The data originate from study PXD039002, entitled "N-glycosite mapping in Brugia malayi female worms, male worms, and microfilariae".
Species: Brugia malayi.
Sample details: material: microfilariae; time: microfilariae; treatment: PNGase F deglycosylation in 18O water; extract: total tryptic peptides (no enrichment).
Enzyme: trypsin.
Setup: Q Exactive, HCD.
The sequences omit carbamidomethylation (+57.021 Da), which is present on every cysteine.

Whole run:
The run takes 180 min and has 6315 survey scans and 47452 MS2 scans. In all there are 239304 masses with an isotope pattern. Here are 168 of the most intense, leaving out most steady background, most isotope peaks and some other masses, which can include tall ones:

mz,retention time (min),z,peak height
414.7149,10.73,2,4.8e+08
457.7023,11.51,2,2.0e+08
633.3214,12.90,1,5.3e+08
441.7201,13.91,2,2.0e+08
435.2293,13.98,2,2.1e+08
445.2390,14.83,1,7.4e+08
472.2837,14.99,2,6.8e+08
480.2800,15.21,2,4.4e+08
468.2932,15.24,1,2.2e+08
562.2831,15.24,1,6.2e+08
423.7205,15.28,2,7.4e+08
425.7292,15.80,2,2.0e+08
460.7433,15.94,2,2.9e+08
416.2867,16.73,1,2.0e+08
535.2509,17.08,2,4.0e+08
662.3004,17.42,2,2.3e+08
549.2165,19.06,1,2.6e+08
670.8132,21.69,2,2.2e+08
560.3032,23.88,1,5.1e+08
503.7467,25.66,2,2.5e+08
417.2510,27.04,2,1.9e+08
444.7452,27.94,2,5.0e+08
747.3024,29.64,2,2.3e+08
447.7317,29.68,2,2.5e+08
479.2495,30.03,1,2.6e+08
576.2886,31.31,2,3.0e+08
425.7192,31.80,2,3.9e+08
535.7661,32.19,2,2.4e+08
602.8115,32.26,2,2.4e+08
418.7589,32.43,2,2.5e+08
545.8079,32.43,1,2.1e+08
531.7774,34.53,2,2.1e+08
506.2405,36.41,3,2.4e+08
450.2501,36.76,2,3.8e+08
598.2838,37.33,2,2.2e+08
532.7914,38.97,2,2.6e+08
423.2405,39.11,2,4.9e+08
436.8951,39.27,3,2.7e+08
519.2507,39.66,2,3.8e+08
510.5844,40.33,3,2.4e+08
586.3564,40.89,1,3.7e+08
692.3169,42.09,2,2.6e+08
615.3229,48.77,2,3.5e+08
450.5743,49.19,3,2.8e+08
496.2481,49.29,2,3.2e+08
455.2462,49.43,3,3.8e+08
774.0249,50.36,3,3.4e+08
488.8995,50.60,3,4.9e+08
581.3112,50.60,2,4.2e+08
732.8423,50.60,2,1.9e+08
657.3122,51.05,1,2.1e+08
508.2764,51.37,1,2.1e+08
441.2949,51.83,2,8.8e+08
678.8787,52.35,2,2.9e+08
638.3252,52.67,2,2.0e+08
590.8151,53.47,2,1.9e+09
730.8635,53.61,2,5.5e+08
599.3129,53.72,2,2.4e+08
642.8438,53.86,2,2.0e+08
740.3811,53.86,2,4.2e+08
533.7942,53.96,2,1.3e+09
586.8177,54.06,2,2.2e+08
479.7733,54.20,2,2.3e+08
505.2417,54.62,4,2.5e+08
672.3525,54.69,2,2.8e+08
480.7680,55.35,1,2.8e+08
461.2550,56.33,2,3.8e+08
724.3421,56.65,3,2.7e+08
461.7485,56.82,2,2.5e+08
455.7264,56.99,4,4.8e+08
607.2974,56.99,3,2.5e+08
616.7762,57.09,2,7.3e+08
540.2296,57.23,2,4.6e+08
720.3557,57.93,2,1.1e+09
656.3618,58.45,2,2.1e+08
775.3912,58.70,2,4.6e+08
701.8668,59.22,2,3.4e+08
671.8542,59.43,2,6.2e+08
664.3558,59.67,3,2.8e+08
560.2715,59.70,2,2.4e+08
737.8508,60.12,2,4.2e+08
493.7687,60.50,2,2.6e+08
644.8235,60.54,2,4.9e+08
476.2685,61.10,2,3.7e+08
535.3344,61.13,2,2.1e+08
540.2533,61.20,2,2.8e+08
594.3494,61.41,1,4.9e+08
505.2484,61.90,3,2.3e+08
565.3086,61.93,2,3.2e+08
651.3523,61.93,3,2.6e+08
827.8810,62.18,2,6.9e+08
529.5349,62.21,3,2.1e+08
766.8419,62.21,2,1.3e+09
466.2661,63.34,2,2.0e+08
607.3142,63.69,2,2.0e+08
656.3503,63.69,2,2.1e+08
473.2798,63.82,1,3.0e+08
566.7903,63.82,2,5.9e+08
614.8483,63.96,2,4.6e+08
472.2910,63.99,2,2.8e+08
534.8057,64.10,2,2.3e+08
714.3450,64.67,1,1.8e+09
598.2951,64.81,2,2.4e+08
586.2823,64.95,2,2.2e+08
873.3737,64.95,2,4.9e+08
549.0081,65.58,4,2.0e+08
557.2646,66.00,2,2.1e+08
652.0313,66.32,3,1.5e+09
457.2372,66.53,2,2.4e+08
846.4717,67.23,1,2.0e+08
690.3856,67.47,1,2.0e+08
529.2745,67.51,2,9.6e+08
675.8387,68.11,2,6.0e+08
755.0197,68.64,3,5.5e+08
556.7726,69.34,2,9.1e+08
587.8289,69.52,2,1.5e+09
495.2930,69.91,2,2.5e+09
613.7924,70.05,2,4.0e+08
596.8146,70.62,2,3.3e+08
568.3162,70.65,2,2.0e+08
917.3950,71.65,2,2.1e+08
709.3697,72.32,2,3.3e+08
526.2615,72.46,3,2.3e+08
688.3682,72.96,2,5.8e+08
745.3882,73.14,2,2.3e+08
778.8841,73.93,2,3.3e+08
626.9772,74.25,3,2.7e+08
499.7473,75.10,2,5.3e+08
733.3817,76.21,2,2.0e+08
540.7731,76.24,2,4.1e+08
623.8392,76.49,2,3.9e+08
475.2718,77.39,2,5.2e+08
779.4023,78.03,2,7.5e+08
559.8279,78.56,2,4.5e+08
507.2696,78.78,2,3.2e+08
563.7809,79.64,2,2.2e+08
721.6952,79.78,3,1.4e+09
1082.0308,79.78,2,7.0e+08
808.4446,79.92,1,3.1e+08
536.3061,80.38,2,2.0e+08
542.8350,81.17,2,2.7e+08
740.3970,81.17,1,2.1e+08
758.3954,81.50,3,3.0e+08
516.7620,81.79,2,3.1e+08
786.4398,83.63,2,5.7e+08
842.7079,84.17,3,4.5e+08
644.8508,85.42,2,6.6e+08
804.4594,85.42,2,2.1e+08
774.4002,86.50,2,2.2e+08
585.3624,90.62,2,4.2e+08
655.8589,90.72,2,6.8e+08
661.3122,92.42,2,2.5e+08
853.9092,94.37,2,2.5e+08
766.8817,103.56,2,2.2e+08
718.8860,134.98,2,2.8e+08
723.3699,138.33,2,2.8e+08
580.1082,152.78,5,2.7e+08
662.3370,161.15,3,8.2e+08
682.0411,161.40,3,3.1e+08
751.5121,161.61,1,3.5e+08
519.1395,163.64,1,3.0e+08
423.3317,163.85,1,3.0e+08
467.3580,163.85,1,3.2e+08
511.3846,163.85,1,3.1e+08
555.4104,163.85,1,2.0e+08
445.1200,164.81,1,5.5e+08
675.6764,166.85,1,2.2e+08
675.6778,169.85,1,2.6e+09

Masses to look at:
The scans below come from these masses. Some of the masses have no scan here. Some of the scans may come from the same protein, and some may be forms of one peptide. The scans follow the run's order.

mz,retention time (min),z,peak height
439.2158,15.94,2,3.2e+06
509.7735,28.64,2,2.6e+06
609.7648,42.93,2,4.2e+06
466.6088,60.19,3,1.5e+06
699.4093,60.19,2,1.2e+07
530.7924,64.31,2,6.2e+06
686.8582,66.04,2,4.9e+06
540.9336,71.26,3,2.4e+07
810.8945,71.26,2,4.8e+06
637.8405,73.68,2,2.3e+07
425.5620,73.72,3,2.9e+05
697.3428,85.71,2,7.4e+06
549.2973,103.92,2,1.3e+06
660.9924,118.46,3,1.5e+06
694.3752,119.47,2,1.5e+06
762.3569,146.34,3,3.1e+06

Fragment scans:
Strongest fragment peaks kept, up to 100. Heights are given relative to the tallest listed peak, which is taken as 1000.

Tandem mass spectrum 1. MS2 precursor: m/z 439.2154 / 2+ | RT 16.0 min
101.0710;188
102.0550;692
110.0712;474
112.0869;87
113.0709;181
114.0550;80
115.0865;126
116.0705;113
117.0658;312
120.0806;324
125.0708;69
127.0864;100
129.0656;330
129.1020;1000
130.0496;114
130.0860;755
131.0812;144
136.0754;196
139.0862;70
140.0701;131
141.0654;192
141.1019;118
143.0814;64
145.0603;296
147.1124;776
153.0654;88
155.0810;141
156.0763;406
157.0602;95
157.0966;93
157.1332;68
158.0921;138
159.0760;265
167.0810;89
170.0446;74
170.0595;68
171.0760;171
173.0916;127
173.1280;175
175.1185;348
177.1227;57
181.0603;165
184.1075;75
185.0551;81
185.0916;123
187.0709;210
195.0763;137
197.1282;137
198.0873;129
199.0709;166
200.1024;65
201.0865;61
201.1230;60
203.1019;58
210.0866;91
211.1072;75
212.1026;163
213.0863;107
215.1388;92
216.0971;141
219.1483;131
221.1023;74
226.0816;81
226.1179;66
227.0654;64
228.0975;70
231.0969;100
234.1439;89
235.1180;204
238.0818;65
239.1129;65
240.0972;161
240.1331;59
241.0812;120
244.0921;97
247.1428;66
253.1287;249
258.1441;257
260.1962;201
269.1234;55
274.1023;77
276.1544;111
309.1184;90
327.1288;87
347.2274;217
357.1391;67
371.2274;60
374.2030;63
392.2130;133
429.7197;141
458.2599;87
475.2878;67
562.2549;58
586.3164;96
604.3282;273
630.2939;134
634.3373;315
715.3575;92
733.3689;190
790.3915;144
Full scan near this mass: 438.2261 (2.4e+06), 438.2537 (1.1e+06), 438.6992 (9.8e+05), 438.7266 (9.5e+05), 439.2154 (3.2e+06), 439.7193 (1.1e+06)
First choice: SGEEQSLK (0.98)
From: 26S proteasome regulatory subunit 8 (bma-rpt-6, A0A0J9XQZ3)
Fragment ions:
| m/z | ion |
|---|---|
| 147.1124 | y1 |
| 260.1962 | y2 |
| 347.2274 | y3 |
| 475.2878 | y4 |
| 604.3282 | y5 |
| 733.3689 | y6 |
| 790.3915 | y7 |
| 145.0603 | b2 |
| 274.1023 | b3 |
| 129.1020 | y1-H2O |
| 130.0860 | y1-NH3 |
| 458.2599 | y4-NH3 |
| 586.3164 | y5-H2O |
| 715.3575 | y6-H2O |
| 117.0658 | a2 |
| 101.0710 | imm. Q |
| 102.0550 | imm. E |

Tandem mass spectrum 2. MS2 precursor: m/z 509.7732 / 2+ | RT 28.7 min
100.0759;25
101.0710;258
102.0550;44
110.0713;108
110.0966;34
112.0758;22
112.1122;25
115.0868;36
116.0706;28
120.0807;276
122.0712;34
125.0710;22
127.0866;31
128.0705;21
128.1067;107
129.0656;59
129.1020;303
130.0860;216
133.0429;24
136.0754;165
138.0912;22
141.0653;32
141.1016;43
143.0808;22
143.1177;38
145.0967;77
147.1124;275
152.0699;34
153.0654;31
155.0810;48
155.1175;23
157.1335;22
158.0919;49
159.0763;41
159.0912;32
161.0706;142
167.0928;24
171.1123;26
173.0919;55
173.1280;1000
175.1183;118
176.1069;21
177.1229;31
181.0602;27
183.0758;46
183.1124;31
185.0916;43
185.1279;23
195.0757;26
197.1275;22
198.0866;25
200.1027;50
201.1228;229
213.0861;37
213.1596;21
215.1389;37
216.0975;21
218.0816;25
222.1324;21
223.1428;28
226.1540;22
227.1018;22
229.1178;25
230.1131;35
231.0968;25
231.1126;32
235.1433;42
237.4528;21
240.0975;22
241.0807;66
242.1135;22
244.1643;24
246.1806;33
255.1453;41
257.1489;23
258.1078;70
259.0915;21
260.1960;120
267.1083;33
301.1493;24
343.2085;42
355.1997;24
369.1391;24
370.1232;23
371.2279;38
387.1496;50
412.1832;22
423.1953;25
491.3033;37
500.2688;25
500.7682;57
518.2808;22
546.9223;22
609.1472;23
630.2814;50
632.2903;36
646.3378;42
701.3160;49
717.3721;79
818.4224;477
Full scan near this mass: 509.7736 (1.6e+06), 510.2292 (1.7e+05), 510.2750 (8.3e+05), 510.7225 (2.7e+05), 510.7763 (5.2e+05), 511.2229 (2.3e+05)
First choice: TVTAQEELK (0.90)
From: NADH dehydrogenase [ubiquinone] flavoprotein 1, mitochondrial (Bma-nuo-1, A0A0K0J4J0)
Fragment ions:
| m/z | ion |
|---|---|
| 147.1124 | y1 |
| 260.1960 | y2 |
| 518.2808 | y4 |
| 646.3378 | y5 |
| 717.3721 | y6 |
| 818.4224 | y7 |
| 201.1228 | b2 |
| 129.1020 | y1-H2O |
| 130.0860 | y1-NH3 |
| 371.2279 | y3-H2O |
| 500.2688 | y4-H2O |
| 183.1124 | b2-H2O |
| 355.1997 | b4-H2O |
| 173.1280 | a2 |
| 500.7682 | precursor-H2O^2+ |
| 301.1493 | TAQ internal |
| 369.1391 | QEE-H2O internal |
| 387.1496 | QEE internal |
| 101.0710 | imm. Q |
| 102.0550 | imm. E |

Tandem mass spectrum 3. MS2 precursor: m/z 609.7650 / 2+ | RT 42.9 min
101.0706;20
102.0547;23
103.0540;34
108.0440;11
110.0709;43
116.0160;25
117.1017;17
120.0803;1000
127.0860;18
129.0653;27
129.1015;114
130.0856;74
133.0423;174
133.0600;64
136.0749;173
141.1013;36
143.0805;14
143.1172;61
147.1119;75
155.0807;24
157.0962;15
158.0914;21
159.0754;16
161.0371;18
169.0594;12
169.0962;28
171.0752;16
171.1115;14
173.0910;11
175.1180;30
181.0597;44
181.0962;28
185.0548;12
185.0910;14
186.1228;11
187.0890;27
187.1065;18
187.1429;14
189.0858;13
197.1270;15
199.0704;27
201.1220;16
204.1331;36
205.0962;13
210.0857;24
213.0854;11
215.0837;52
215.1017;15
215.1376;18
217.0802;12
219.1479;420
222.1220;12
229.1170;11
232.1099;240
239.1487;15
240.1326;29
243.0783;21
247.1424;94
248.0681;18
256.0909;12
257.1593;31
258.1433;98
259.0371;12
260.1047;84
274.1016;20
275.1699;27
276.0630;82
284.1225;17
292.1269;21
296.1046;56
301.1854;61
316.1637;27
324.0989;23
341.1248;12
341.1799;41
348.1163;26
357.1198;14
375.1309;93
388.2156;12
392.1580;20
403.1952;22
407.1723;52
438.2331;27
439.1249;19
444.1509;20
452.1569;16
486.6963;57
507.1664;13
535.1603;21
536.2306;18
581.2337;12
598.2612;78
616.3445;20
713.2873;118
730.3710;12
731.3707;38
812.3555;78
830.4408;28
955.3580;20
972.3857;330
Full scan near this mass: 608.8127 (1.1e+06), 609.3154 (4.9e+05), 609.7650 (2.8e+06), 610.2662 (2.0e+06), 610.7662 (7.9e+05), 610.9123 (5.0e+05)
First choice: FVCVDCYQK (0.99)
From: BMA-IGCM-3, isoform a (bma-igcm-3, A0A0J9XZC7)
Fragment ions:
| m/z | ion |
|---|---|
| 147.1119 | y1 |
| 275.1699 | y2 |
| 438.2331 | y3 |
| 598.2612 | y4 |
| 713.2873 | y5 |
| 812.3555 | y6 |
| 972.3857 | y7 |
| 486.6963 | y7^2+ |
| 536.2306 | y8^2+ |
| 247.1424 | b2 |
| 407.1723 | b3 |
| 129.1015 | y1-H2O |
| 130.0856 | y1-NH3 |
| 257.1593 | y2-H2O |
| 258.1433 | y2-NH3 |
| 581.2337 | y4-NH3 |
| 955.3580 | y7-NH3 |
| 219.1479 | a2 |
| 187.1065 | VD-CO internal |
| 215.1017 | VD internal |
| 232.1099 | VC-CO internal |
| 248.0681 | DC-CO internal |
| 260.1047 | VC internal |
| 276.0630 | DC internal |
| 292.1269 | YQ internal |
| 296.1046 | CY-CO internal |
| 324.0989 | CY internal |
| 375.1309 | CVD internal |
| 439.1249 | DCY internal |
| 452.1569 | CYQ internal |
| 535.1603 | CVDC internal |
| 101.0706 | imm. Q |
| 120.0803 | imm. F |
| 133.0423 | imm. C(cam) |
| 136.0749 | imm. Y |

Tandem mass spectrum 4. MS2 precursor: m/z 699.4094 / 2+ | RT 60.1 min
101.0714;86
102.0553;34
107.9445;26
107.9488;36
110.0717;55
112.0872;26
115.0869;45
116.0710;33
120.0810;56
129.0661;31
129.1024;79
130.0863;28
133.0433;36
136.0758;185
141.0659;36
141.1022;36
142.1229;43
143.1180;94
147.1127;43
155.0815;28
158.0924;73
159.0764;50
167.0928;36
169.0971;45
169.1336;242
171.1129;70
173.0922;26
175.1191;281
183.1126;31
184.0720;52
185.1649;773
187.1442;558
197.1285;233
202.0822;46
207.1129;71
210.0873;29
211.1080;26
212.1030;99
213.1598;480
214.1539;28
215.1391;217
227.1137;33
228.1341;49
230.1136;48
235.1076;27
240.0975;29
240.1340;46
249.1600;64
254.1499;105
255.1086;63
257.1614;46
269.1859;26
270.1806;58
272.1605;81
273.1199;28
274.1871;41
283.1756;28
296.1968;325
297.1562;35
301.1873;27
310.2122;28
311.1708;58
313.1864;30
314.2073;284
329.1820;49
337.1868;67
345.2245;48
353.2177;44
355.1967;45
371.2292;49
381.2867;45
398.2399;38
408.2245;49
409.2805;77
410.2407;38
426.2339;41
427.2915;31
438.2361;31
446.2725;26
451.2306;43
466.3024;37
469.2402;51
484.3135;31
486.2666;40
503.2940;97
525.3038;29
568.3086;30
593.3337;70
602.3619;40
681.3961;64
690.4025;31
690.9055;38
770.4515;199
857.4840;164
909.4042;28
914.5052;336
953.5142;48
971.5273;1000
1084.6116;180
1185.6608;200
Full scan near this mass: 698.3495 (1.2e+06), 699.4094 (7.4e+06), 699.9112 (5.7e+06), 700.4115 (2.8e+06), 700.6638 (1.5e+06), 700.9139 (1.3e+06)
First choice: VITLGGSAPVGTAVR (0.99)
From: Phosphatidylinositol-4,5-bisphosphate 4-phosphatase (Bm7065, A0A0K0JQT1)
Fragment ions:
| m/z | ion |
|---|---|
| 175.1191 | y1 |
| 274.1871 | y2 |
| 345.2245 | y3 |
| 446.2725 | y4 |
| 503.2940 | y5 |
| 602.3619 | y6 |
| 770.4515 | y8 |
| 857.4840 | y9 |
| 914.5052 | y10 |
| 971.5273 | y11 |
| 486.2666 | y11^2+ |
| 1084.6116 | y12 |
| 1185.6608 | y13 |
| 593.3337 | y13^2+ |
| 213.1598 | b2 |
| 314.2073 | b3 |
| 427.2915 | b4 |
| 484.3135 | b5 |
| 158.0924 | y1-NH3 |
| 257.1614 | y2-NH3 |
| 953.5142 | y11-H2O |
| 296.1968 | b3-H2O |
| 409.2805 | b4-H2O |
| 466.3024 | b5-H2O |
| 681.3961 | b8-H2O |
| 185.1649 | a2 |
| 690.4025 | precursor-H2O^2+ |
| 141.0659 | SA-H2O internal |
| 141.1022 | AP-CO internal |
| 143.1180 | LG-CO internal |
| 155.0815 | TA-H2O internal |
| 159.0764 | SA internal |
| 169.0971 | AP internal |
| 169.1336 | PV-CO internal |
| 171.1129 | LG internal |
| 173.0922 | TA internal |
| 184.0720 | GGS-H2O internal |
| 187.1442 | IT-CO internal |
| 197.1285 | PV internal |
| 202.0822 | GGS internal |
| 212.1030 | GTA-H2O internal |
| 215.1391 | IT internal |
| 228.1341 | LGG internal |
| 230.1136 | GTA internal |
| 254.1499 | PVG internal |
| 272.1605 | TLG internal |
| 273.1199 | GGSA internal |
| 329.1820 | TLGG internal |
| 355.1967 | SAPV internal |
| 426.2339 | PVGTA internal |
| 525.3038 | PVGTAV internal |
| 112.0872 | imm. R-NH3 |
| 690.9055 | precursor-H2O^2+ isotope |

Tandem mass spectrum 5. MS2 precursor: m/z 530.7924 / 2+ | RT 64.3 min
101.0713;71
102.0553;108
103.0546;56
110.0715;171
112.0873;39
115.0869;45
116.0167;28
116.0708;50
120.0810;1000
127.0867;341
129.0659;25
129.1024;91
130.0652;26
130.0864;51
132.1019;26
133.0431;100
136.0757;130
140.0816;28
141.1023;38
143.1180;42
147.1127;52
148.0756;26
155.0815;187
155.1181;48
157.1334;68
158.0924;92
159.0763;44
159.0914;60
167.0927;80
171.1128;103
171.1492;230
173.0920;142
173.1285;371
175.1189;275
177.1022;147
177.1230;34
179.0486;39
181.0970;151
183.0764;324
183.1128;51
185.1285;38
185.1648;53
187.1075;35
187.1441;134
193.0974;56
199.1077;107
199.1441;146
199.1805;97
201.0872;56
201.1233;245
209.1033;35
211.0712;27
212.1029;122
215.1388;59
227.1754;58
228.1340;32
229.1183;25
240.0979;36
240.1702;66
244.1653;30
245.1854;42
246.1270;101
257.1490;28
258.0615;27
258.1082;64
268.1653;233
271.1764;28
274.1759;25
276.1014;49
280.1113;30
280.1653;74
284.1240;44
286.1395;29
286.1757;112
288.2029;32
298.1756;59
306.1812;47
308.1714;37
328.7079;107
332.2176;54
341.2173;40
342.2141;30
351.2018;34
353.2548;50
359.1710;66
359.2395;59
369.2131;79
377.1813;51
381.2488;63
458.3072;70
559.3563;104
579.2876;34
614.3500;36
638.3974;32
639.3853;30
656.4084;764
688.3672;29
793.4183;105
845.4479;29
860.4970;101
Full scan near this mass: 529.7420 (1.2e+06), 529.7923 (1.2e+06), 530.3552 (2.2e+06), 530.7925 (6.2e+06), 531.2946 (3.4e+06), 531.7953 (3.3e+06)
First choice: EAGFPTVALR (0.99)
From: BMA-IGCM-3, isoform a (bma-igcm-3, A0A0J9XZC7)
Fragment ions:
| m/z | ion |
|---|---|
| 175.1189 | y1 |
| 288.2029 | y2 |
| 359.2395 | y3 |
| 458.3072 | y4 |
| 559.3563 | y5 |
| 656.4084 | y6 |
| 328.7079 | y6^2+ |
| 860.4970 | y8 |
| 201.0872 | b2 |
| 258.1082 | b3 |
| 158.0924 | y1-NH3 |
| 271.1764 | y2-NH3 |
| 342.2141 | y3-NH3 |
| 638.3974 | y6-H2O |
| 639.3853 | y6-NH3 |
| 183.0764 | b2-H2O |
| 240.0979 | b3-H2O |
| 102.0553 | a1 |
| 173.0920 | a2 |
| 280.1653 | PTV-H2O internal |
| 298.1756 | PTV internal |
| 369.2131 | PTVA internal |
| 112.0873 | imm. R-NH3 |
| 120.0810 | imm. F |

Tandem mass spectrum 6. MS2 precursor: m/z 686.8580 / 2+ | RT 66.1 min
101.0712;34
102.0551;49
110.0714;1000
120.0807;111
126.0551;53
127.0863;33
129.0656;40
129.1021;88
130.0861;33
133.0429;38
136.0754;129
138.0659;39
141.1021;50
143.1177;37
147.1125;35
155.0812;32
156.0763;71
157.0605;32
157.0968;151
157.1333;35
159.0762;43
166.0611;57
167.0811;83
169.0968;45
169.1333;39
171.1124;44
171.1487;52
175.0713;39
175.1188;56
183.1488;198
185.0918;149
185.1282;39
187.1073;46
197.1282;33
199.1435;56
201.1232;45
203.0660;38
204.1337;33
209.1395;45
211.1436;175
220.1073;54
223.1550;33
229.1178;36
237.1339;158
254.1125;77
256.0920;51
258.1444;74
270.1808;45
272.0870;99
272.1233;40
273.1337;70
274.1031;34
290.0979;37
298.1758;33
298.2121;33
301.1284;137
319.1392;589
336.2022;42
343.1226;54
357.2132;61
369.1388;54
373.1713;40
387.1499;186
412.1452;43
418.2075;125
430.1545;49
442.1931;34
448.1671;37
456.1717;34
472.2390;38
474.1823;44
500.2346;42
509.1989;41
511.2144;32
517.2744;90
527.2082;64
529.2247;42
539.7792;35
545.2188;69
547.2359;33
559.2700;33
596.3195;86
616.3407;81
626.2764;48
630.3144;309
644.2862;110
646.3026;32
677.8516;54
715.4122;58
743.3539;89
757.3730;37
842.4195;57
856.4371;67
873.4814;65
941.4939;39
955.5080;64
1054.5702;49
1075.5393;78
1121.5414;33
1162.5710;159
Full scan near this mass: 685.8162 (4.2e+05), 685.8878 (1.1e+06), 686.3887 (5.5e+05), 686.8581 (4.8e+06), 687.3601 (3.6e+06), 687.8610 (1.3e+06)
First choice: LPSSDSAVVVVHY (0.99)
From: BMA-IGCM-3, isoform a (bma-igcm-3, A0A0J9XZC7)
Fragment ions:
| m/z | ion |
|---|---|
| 319.1392 | y2 |
| 418.2075 | y3 |
| 517.2744 | y4 |
| 616.3407 | y5 |
| 715.4122 | y6 |
| 873.4814 | y8 |
| 1075.5393 | y10 |
| 1162.5710 | y11 |
| 630.3144 | y12^2+ |
| 211.1436 | b2 |
| 298.1758 | b3 |
| 500.2346 | b5 |
| 757.3730 | b8 |
| 856.4371 | b9 |
| 955.5080 | b10 |
| 1054.5702 | b11 |
| 596.3195 | b12^2+ |
| 301.1284 | y2-H2O |
| 183.1488 | a2 |
| 270.1808 | a3 |
| 472.2390 | a5 |
| 677.8516 | precursor-H2O^2+ |
| 143.1177 | AV-CO internal |
| 157.0605 | SS-H2O internal |
| 157.0968 | PS-CO internal |
| 159.0762 | SA internal |
| 167.0811 | PS-H2O internal |
| 171.1124 | AV internal |
| 171.1487 | VV-CO internal |
| 175.0713 | SS internal |
| 185.0918 | PS internal |
| 199.1435 | VV internal |
| 203.0660 | SD internal |
| 209.1395 | VH-CO internal |
| 237.1339 | VH internal |
| 254.1125 | PSS-H2O internal |
| 256.0920 | DSA-H2O internal |
| 258.1444 | SAV internal |
| 272.0870 | SSD-H2O internal |
| 272.1233 | PSS internal |
| 274.1031 | DSA internal |
| 290.0979 | SSD internal |
| 298.2121 | VVV internal |
| 336.2022 | VVH internal |
| 357.2132 | SAVV internal |
| 373.1713 | DSAV internal |
| 387.1499 | PSSD internal |
| 474.1823 | PSSDS internal |
| 545.2188 | PSSDSA internal |
| 110.0714 | imm. H |
| 136.0754 | imm. Y |

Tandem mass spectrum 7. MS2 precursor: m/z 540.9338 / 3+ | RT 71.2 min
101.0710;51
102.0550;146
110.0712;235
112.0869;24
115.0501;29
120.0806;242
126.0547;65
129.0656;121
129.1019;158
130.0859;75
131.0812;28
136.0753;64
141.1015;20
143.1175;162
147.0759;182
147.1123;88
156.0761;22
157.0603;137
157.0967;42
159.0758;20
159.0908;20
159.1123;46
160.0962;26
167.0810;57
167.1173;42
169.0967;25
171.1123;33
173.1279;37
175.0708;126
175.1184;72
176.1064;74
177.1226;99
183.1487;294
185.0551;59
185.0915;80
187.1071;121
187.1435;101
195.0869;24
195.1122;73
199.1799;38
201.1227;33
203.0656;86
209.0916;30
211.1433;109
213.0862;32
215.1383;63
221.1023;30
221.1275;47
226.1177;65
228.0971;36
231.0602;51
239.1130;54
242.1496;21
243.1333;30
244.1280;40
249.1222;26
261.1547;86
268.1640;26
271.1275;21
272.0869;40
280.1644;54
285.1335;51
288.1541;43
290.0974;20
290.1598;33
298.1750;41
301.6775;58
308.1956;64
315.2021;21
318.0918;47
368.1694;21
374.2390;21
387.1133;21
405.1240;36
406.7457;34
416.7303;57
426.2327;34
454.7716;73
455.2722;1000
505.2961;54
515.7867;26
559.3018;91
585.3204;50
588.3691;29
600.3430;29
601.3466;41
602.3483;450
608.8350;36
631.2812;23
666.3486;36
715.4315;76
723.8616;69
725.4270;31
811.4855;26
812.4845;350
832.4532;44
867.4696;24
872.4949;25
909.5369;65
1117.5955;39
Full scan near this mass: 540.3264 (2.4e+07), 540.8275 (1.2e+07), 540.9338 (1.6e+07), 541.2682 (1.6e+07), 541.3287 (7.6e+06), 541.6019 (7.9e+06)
First choice: SSDDVSSAFHTLINK (0.99)
From: 3-hydroxyacyl-CoA dehydrogenase type-2 (bma-ard-1.1, A0A0K0J8Z5)
Fragment ions:
| m/z | ion |
|---|---|
| 147.1123 | y1 |
| 261.1547 | y2 |
| 131.0812 | y2^2+ |
| 374.2390 | y3 |
| 588.3691 | y5 |
| 725.4270 | y6 |
| 872.4949 | y7 |
| 515.7867 | y9^2+ |
| 1117.5955 | y10 |
| 559.3018 | y10^2+ |
| 608.8350 | y11^2+ |
| 666.3486 | y12^2+ |
| 723.8616 | y13^2+ |
| 175.0708 | b2 |
| 290.0974 | b3 |
| 405.1240 | b4 |
| 129.1019 | y1-H2O |
| 130.0859 | y1-NH3 |
| 244.1280 | y2-NH3 |
| 157.0603 | b2-H2O |
| 272.0869 | b3-H2O |
| 387.1133 | b4-H2O |
| 147.0759 | a2 |
| 318.0918 | SDD internal |
| 110.0712 | imm. H |
| 120.0806 | imm. F |

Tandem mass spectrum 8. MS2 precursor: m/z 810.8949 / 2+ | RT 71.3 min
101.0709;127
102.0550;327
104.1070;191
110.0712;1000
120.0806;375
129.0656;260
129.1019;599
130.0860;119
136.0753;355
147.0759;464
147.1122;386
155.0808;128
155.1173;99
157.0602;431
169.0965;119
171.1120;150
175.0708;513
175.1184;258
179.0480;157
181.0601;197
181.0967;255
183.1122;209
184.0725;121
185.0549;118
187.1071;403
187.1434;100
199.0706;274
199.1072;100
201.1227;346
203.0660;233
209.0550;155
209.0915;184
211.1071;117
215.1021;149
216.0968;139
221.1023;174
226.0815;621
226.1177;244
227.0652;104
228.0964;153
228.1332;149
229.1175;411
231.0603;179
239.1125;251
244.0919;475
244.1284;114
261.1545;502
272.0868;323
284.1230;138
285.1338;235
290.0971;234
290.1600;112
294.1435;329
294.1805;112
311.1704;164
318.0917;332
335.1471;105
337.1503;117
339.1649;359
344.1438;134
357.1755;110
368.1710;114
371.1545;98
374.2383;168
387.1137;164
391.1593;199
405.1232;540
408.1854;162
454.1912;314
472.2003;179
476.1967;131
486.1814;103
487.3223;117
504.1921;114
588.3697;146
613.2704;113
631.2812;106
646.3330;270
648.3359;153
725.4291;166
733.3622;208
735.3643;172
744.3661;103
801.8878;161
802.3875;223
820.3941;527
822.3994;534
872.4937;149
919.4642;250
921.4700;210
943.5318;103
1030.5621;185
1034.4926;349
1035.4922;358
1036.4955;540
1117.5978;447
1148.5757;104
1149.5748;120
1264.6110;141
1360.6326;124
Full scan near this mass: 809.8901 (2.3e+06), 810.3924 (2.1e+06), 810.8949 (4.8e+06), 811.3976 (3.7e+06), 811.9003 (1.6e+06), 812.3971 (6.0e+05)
The same neutral mass as scan 7, in a different charge state and at about the same time. Shared peaks include that scan's b4, y1, y2, y3, y5, y6, y7 and y10.
First choice: SSDDVSSAFHTLINK (0.99)
From: 3-hydroxyacyl-CoA dehydrogenase type-2 (bma-ard-1.1, A0A0K0J8Z5)
Fragment ions:
| m/z | ion |
|---|---|
| 147.1122 | y1 |
| 261.1545 | y2 |
| 374.2383 | y3 |
| 487.3223 | y4 |
| 588.3697 | y5 |
| 725.4291 | y6 |
| 872.4937 | y7 |
| 943.5318 | y8 |
| 1030.5621 | y9 |
| 1117.5978 | y10 |
| 175.0708 | b2 |
| 290.0971 | b3 |
| 405.1232 | b4 |
| 504.1921 | b5 |
| 1360.6326 | b13 |
| 129.1019 | y1-H2O |
| 130.0860 | y1-NH3 |
| 244.1284 | y2-NH3 |
| 157.0602 | b2-H2O |
| 272.0868 | b3-H2O |
| 387.1137 | b4-H2O |
| 486.1814 | b5-H2O |
| 147.0759 | a2 |
| 476.1967 | a5 |
| 801.8878 | precursor-H2O^2+ |
| 802.3875 | precursor-NH3^2+ |
| 318.0917 | SDD internal |
| 110.0712 | imm. H |
| 120.0806 | imm. F |

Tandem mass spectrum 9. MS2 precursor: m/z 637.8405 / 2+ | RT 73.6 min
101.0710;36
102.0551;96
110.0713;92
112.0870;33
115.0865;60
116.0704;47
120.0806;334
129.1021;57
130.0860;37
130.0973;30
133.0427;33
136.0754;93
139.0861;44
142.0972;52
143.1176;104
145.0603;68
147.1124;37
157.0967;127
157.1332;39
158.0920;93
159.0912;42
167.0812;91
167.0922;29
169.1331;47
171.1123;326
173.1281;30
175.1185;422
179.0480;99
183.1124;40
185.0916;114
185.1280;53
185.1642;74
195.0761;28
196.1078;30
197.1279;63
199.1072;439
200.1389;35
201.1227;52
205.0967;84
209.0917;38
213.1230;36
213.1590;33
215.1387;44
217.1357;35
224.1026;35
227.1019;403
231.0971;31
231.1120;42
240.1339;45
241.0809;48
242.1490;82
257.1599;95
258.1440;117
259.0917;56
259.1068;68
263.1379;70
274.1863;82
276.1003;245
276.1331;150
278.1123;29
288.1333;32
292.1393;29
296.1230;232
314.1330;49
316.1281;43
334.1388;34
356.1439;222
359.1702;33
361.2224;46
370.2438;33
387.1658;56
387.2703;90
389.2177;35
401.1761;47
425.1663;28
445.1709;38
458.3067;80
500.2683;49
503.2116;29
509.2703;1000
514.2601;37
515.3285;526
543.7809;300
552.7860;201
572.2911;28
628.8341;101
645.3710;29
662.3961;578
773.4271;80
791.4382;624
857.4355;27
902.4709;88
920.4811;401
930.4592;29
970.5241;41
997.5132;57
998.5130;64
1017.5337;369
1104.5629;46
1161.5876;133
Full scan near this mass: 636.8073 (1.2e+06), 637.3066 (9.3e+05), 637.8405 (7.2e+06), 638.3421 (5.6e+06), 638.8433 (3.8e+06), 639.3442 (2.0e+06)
First choice: LGSPEEFGALVR (0.99)
From: 3-hydroxyacyl-CoA dehydrogenase type-2 (bma-ard-1.1, A0A0K0J8Z5)
Fragment ions:
| m/z | ion |
|---|---|
| 175.1185 | y1 |
| 274.1863 | y2 |
| 387.2703 | y3 |
| 458.3067 | y4 |
| 515.3285 | y5 |
| 662.3961 | y6 |
| 791.4382 | y7 |
| 920.4811 | y8 |
| 1017.5337 | y9 |
| 509.2703 | y9^2+ |
| 1104.5629 | y10 |
| 552.7860 | y10^2+ |
| 1161.5876 | y11 |
| 171.1123 | b2 |
| 258.1440 | b3 |
| 158.0920 | y1-NH3 |
| 257.1599 | y2-NH3 |
| 370.2438 | y3-NH3 |
| 645.3710 | y6-NH3 |
| 773.4271 | y7-H2O |
| 902.4709 | y8-H2O |
| 500.2683 | y9-H2O^2+ |
| 543.7809 | y10-H2O^2+ |
| 572.2911 | y11-H2O^2+ |
| 240.1339 | b3-H2O |
| 143.1176 | a2 |
| 628.8341 | precursor-H2O^2+ |
| 145.0603 | GS internal |
| 157.0967 | SP-CO internal |
| 157.1332 | AL-CO internal |
| 167.0812 | SP-H2O internal |
| 185.0916 | SP internal |
| 185.1280 | AL internal |
| 185.1642 | LV-CO internal |
| 199.1072 | PE-CO internal |
| 205.0967 | FG internal |
| 209.0917 | PE-H2O internal |
| 213.1590 | LV internal |
| 227.1019 | PE internal |
| 231.0971 | EE-CO internal |
| 241.0809 | EE-H2O internal |
| 242.1490 | GAL internal |
| 259.0917 | EE internal |
| 276.1331 | FGA internal |
| 296.1230 | SPE-H2O internal |
| 314.1330 | SPE internal |
| 316.1281 | EFG-H2O internal |
| 334.1388 | EFG internal |
| 356.1439 | PEE internal |
| 389.2177 | FGAL internal |
| 503.2116 | PEEF internal |
| 102.0551 | imm. E |
| 112.0870 | imm. R-NH3 |
| 120.0806 | imm. F |

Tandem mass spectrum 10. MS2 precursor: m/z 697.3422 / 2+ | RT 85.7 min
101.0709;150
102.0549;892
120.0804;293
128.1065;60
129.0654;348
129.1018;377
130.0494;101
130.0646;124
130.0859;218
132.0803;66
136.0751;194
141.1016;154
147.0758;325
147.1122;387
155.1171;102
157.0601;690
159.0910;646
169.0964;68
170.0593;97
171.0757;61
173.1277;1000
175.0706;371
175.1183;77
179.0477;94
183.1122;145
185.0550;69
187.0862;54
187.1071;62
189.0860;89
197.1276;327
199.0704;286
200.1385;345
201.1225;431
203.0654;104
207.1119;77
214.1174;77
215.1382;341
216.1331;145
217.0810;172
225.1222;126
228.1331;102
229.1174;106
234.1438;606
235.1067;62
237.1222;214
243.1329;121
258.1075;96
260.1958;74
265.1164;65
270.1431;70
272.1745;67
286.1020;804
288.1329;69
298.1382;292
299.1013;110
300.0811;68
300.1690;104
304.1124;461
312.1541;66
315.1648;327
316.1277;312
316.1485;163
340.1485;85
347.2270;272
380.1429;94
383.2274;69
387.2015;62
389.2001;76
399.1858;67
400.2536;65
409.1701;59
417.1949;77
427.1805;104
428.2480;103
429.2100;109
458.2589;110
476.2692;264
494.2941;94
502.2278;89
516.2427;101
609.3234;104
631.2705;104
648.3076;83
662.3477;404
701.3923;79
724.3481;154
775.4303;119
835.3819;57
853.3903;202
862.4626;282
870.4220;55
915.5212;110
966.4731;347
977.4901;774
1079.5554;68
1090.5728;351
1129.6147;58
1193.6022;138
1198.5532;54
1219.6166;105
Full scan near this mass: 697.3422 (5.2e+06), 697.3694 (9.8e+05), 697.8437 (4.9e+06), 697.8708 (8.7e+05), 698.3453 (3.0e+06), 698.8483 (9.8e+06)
First choice: SSEIDSLWEISK (0.90)
From: NADH dehydrogenase [ubiquinone] flavoprotein 1, mitochondrial (Bma-nuo-1, A0A0K0J4J0)
Fragment ions:
| m/z | ion |
|---|---|
| 147.1122 | y1 |
| 234.1438 | y2 |
| 347.2270 | y3 |
| 476.2692 | y4 |
| 662.3477 | y5 |
| 775.4303 | y6 |
| 862.4626 | y7 |
| 977.4901 | y8 |
| 1090.5728 | y9 |
| 1219.6166 | y10 |
| 175.0706 | b2 |
| 304.1124 | b3 |
| 417.1949 | b4 |
| 129.1018 | y1-H2O |
| 130.0859 | y1-NH3 |
| 216.1331 | y2-H2O |
| 458.2589 | y4-H2O |
| 157.0601 | b2-H2O |
| 286.1020 | b3-H2O |
| 399.1858 | b4-H2O |
| 147.0758 | a2 |
| 389.2001 | a4 |
| 298.1382 | IDS-H2O internal |
| 316.1485 | IDS internal |
| 387.2015 | SLW internal |
| 429.2100 | LWE internal |
| 502.2278 | DSLW internal |
| 516.2427 | SLWE internal |
| 102.0549 | imm. E |
| 159.0910 | imm. W |

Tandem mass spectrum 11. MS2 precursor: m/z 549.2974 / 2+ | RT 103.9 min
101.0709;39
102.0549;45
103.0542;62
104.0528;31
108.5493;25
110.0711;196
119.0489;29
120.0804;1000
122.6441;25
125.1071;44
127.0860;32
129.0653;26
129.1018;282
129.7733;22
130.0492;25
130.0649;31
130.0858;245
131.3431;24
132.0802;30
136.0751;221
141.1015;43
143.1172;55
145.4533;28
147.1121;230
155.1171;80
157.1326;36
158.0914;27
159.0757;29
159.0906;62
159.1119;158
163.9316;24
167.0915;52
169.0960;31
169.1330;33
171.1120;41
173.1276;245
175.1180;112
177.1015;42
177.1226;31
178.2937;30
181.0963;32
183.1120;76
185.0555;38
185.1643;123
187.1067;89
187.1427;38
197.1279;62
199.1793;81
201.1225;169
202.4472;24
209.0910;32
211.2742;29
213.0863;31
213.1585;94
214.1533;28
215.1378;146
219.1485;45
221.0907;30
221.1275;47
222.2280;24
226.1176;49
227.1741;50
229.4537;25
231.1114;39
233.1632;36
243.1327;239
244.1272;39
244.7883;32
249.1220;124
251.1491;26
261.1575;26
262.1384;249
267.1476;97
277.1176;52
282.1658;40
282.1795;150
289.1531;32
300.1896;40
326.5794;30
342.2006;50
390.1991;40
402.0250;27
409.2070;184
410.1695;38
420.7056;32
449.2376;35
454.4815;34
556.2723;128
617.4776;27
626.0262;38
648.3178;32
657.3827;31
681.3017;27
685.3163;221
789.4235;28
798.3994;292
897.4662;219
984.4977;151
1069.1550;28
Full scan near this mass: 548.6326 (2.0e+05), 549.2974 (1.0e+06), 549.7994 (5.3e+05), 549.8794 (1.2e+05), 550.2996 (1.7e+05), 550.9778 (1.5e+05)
First choice: LSVLEFFDK (0.99)
From: BMA-LIN-35, isoform f (Bm1_01665, A0A8L7SZ97)
Fragment ions:
| m/z | ion |
|---|---|
| 147.1121 | y1 |
| 262.1384 | y2 |
| 409.2070 | y3 |
| 556.2723 | y4 |
| 685.3163 | y5 |
| 798.3994 | y6 |
| 897.4662 | y7 |
| 449.2376 | y7^2+ |
| 984.4977 | y8 |
| 201.1225 | b2 |
| 300.1896 | b3 |
| 129.1018 | y1-H2O |
| 130.0858 | y1-NH3 |
| 244.1272 | y2-H2O |
| 183.1120 | b2-H2O |
| 282.1795 | b3-H2O |
| 173.1276 | a2 |
| 159.1119 | SV-CO internal |
| 169.0960 | SV-H2O internal |
| 185.1643 | VL-CO internal |
| 187.1067 | SV internal |
| 213.1585 | VL internal |
| 215.1378 | LE-CO internal |
| 243.1327 | LE internal |
| 249.1220 | EF-CO internal |
| 277.1176 | EF internal |
| 342.2006 | VLE internal |
| 390.1991 | LEF internal |
| 410.1695 | FFD internal |
| 102.0549 | imm. E |
| 120.0804 | imm. F |

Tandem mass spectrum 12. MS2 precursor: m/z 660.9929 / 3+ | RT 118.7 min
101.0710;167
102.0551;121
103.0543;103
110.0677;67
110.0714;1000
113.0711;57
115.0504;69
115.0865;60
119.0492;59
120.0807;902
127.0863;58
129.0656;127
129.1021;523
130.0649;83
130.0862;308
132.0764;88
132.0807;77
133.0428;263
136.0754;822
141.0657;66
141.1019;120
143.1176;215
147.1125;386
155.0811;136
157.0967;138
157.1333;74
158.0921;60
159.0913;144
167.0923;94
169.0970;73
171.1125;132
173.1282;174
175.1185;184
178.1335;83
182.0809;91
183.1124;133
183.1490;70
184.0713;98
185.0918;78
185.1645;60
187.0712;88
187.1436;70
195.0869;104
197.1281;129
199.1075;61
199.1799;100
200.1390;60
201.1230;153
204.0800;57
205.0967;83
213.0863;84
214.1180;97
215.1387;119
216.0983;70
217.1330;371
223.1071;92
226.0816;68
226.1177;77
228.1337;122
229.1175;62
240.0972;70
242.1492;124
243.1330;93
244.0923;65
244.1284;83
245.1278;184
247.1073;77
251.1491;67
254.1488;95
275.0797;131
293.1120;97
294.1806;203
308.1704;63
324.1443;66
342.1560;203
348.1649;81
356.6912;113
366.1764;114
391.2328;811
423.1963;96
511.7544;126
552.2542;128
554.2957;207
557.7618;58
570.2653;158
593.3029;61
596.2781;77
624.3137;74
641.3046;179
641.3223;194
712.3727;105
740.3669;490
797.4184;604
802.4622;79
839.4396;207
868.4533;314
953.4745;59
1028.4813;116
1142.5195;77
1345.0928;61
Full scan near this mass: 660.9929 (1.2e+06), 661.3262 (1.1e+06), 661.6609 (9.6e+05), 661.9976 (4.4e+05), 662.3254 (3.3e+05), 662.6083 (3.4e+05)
First choice: FGHLDAVVNCAGVSYPFK (0.99)
From: 3-hydroxyacyl-CoA dehydrogenase type-2 (bma-ard-1.1, A0A0K0J8Z5)
Fragment ions:
| m/z | ion |
|---|---|
| 147.1125 | y1 |
| 294.1806 | y2 |
| 391.2328 | y3 |
| 554.2957 | y4 |
| 641.3223 | y5 |
| 797.4184 | y7 |
| 868.4533 | y8 |
| 1028.4813 | y9 |
| 1142.5195 | y10 |
| 205.0967 | b2 |
| 342.1560 | b3 |
| 570.2653 | b5 |
| 641.3046 | b6 |
| 740.3669 | b7 |
| 839.4396 | b8 |
| 953.4745 | b9 |
| 129.1021 | y1-H2O |
| 130.0862 | y1-NH3 |
| 324.1443 | b3-H2O |
| 552.2542 | b5-H2O |
| 712.3727 | a7 |
| 101.0710 | AG-CO internal |
| 129.0656 | AG internal |
| 143.1176 | AV-CO internal |
| 157.0967 | GV internal |
| 167.0923 | GH-CO internal |
| 171.1125 | AV internal |
| 187.0712 | DA internal |
| 195.0869 | GH internal |
| 201.1230 | LD-CO internal |
| 214.1180 | VN internal |
| 217.1330 | PF-CO internal |
| 226.1177 | GVS-H2O internal |
| 228.1337 | AGV internal |
| 229.1175 | LD internal |
| 244.1284 | GVS internal |
| 245.1278 | PF internal |
| 251.1491 | HL internal |
| 275.0797 | NC internal |
| 308.1704 | GHL internal |
| 366.1764 | HLD internal |
| 423.1963 | GHLD internal |
| 110.0714 | imm. H |
| 120.0807 | imm. F |
| 133.0428 | imm. C(cam) |
| 136.0754 | imm. Y |

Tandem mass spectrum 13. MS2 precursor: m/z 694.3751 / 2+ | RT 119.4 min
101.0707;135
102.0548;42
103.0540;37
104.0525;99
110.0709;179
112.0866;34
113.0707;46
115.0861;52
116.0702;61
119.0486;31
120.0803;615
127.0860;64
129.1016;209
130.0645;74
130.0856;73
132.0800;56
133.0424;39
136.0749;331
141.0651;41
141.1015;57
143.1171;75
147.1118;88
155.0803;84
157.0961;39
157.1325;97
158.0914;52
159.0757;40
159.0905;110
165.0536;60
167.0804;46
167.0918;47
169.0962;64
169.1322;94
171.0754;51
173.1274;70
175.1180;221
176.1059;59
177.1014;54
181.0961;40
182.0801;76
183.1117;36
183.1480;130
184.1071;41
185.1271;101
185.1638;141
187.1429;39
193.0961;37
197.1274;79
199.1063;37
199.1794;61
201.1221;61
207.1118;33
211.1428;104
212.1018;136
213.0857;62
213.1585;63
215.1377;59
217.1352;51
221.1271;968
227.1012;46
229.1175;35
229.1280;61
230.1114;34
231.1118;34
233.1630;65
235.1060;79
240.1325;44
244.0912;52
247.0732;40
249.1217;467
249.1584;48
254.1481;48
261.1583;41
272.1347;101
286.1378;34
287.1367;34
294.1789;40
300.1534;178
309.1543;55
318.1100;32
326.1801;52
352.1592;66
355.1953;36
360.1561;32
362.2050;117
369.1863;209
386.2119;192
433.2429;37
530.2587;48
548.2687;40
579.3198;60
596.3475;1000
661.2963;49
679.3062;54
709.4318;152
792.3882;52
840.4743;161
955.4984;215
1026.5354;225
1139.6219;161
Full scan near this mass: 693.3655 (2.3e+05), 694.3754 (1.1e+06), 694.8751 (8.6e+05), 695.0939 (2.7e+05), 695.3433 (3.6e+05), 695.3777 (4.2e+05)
First choice: TFLADMIPLPNR (0.99)
From: 3-hydroxyacyl-CoA dehydrogenase type-2 (bma-ard-1.1, A0A0K0J8Z5)
Fragment ions:
| m/z | ion |
|---|---|
| 175.1180 | y1 |
| 386.2119 | y3 |
| 596.3475 | y5 |
| 709.4318 | y6 |
| 840.4743 | y7 |
| 955.4984 | y8 |
| 1026.5354 | y9 |
| 1139.6219 | y10 |
| 249.1217 | b2 |
| 362.2050 | b3 |
| 433.2429 | b4 |
| 548.2687 | b5 |
| 679.3062 | b6 |
| 792.3882 | b7 |
| 158.0914 | y1-NH3 |
| 272.1347 | y2-NH3 |
| 369.1863 | y3-NH3 |
| 579.3198 | y5-NH3 |
| 231.1118 | b2-H2O |
| 530.2587 | b5-H2O |
| 661.2963 | b6-H2O |
| 221.1271 | a2 |
| 157.1325 | LA-CO internal |
| 183.1480 | IP-CO internal |
| 184.1071 | PN-CO internal |
| 185.1271 | LA internal |
| 211.1428 | IP internal |
| 212.1018 | PN internal |
| 233.1630 | FL-CO internal |
| 247.0732 | DM internal |
| 261.1583 | FL internal |
| 300.1534 | LAD internal |
| 318.1100 | ADM internal |
| 360.1561 | DMI internal |
| 104.0525 | imm. M |
| 112.0866 | imm. R-NH3 |
| 120.0803 | imm. F |

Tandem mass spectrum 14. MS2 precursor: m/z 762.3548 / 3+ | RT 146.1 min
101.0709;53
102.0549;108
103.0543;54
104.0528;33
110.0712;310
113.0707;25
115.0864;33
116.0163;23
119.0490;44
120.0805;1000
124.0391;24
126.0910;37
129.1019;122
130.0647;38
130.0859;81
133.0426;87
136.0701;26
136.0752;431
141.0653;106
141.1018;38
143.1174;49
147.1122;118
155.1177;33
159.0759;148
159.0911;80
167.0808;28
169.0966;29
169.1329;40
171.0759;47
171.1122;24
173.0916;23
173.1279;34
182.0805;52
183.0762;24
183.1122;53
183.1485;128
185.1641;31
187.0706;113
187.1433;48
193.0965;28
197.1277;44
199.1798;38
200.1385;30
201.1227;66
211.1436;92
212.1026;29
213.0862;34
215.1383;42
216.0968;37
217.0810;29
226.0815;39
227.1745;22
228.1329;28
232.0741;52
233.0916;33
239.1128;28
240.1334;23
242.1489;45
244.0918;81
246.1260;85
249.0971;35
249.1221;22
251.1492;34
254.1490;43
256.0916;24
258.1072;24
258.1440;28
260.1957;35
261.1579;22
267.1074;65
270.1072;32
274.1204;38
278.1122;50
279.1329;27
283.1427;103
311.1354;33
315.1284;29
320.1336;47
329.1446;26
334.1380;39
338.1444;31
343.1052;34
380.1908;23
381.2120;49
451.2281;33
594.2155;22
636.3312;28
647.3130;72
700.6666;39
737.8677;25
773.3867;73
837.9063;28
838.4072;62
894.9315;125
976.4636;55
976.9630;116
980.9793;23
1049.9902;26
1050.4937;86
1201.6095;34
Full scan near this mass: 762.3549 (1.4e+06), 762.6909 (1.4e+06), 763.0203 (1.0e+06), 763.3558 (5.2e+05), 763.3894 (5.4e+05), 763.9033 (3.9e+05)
First choice: GEFYNEACILQEAIHEAYK (0.99)
From: NADH dehydrogenase [ubiquinone] flavoprotein 1, mitochondrial (Bma-nuo-1, A0A0K0J4J0)
Fragment ions:
| m/z | ion |
|---|---|
| 147.1122 | y1 |
| 381.2120 | y3 |
| 647.3130 | y5 |
| 1201.6095 | y10 |
| 737.8677 | y12^2+ |
| 773.3867 | y13^2+ |
| 837.9063 | y14^2+ |
| 894.9315 | y15^2+ |
| 976.4636 | y16^2+ |
| 1049.9902 | y17^2+ |
| 187.0706 | b2 |
| 334.1380 | b3 |
| 129.1019 | y1-H2O |
| 130.0859 | y1-NH3 |
| 594.2155 | b5-NH3 |
| 159.0759 | a2 |
| 199.1798 | IL-CO internal |
| 216.0968 | NE-CO internal |
| 226.0815 | NE-H2O internal |
| 227.1745 | IL internal |
| 232.0741 | AC internal |
| 239.1128 | HE-CO internal |
| 242.1489 | LQ internal |
| 244.0918 | NE internal |
| 246.1260 | CI-CO internal |
| 249.0971 | HE-H2O internal |
| 251.1492 | IH internal |
| 258.1072 | QE internal |
| 267.1074 | HE internal |
| 274.1204 | CI internal |
| 278.1122 | YN internal |
| 283.1427 | FY-CO internal |
| 311.1354 | FY internal |
| 315.1284 | NEA internal |
| 320.1336 | HEA-H2O internal |
| 329.1446 | QEA internal |
| 338.1444 | HEA internal |
| 380.1908 | IHE internal |
| 451.2281 | EAIH internal |
| 101.0709 | imm. Q |
| 102.0549 | imm. E |
| 110.0712 | imm. H |
| 120.0805 | imm. F |
| 133.0426 | imm. C(cam) |
| 136.0752 | imm. Y |
| 976.9630 | y16^2+ isotope |

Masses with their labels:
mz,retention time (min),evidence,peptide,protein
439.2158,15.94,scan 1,SGEEQSLK,bma-rpt-6
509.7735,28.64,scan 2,TVTAQEELK,Bma-nuo-1
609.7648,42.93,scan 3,FVCVDCYQK,bma-igcm-3
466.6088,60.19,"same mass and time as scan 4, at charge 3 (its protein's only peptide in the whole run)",VITLGGSAPVGTAVR,"Phosphatidylinositol-4,5-bisphosphate 4-phosphatase (A0A0K0JQT1) (rests on one peptide)"
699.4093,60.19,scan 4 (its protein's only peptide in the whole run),VITLGGSAPVGTAVR,"Phosphatidylinositol-4,5-bisphosphate 4-phosphatase (A0A0K0JQT1) (rests on one peptide)"
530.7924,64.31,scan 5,EAGFPTVALR,bma-igcm-3
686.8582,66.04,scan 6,LPSSDSAVVVVHY,bma-igcm-3
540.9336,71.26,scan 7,SSDDVSSAFHTLINK,bma-ard-1.1
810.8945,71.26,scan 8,SSDDVSSAFHTLINK,bma-ard-1.1
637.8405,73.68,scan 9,LGSPEEFGALVR,bma-ard-1.1
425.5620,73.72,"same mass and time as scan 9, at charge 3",LGSPEEFGALVR,bma-ard-1.1
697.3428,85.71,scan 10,SSEIDSLWEISK,Bma-nuo-1
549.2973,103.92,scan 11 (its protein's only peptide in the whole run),LSVLEFFDK,"BMA-LIN-35, isoform f (A0A8L7SZ97) (rests on one peptide)"
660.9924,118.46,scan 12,FGHLDAVVNCAGVSYPFK,bma-ard-1.1
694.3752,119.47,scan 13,TFLADMIPLPNR,bma-ard-1.1
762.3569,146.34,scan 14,GEFYNEACILQEAIHEAYK,Bma-nuo-1

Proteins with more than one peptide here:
- Scans 2, 10 and 14: 3 peptides of NADH dehydrogenase [ubiquinone] flavoprotein 1, mitochondrial (Bma-nuo-1, A0A0K0J4J0). These scans cover residues 28-36, 171-189 and 417-428 of its 481 residues.
- Scans 3, 5 and 6: 3 peptides of BMA-IGCM-3, isoform a (bma-igcm-3, A0A0J9XZC7). These scans cover residues 97-105, 123-132 and 423-435 of its 623 residues.
- Scans 7, 8, 9, 12 and 13: 4 peptides of 3-hydroxyacyl-CoA dehydrogenase type-2 (bma-ard-1.1, A0A0K0J8Z5). These scans cover residues 67-99 and 215-238 of its 261 residues.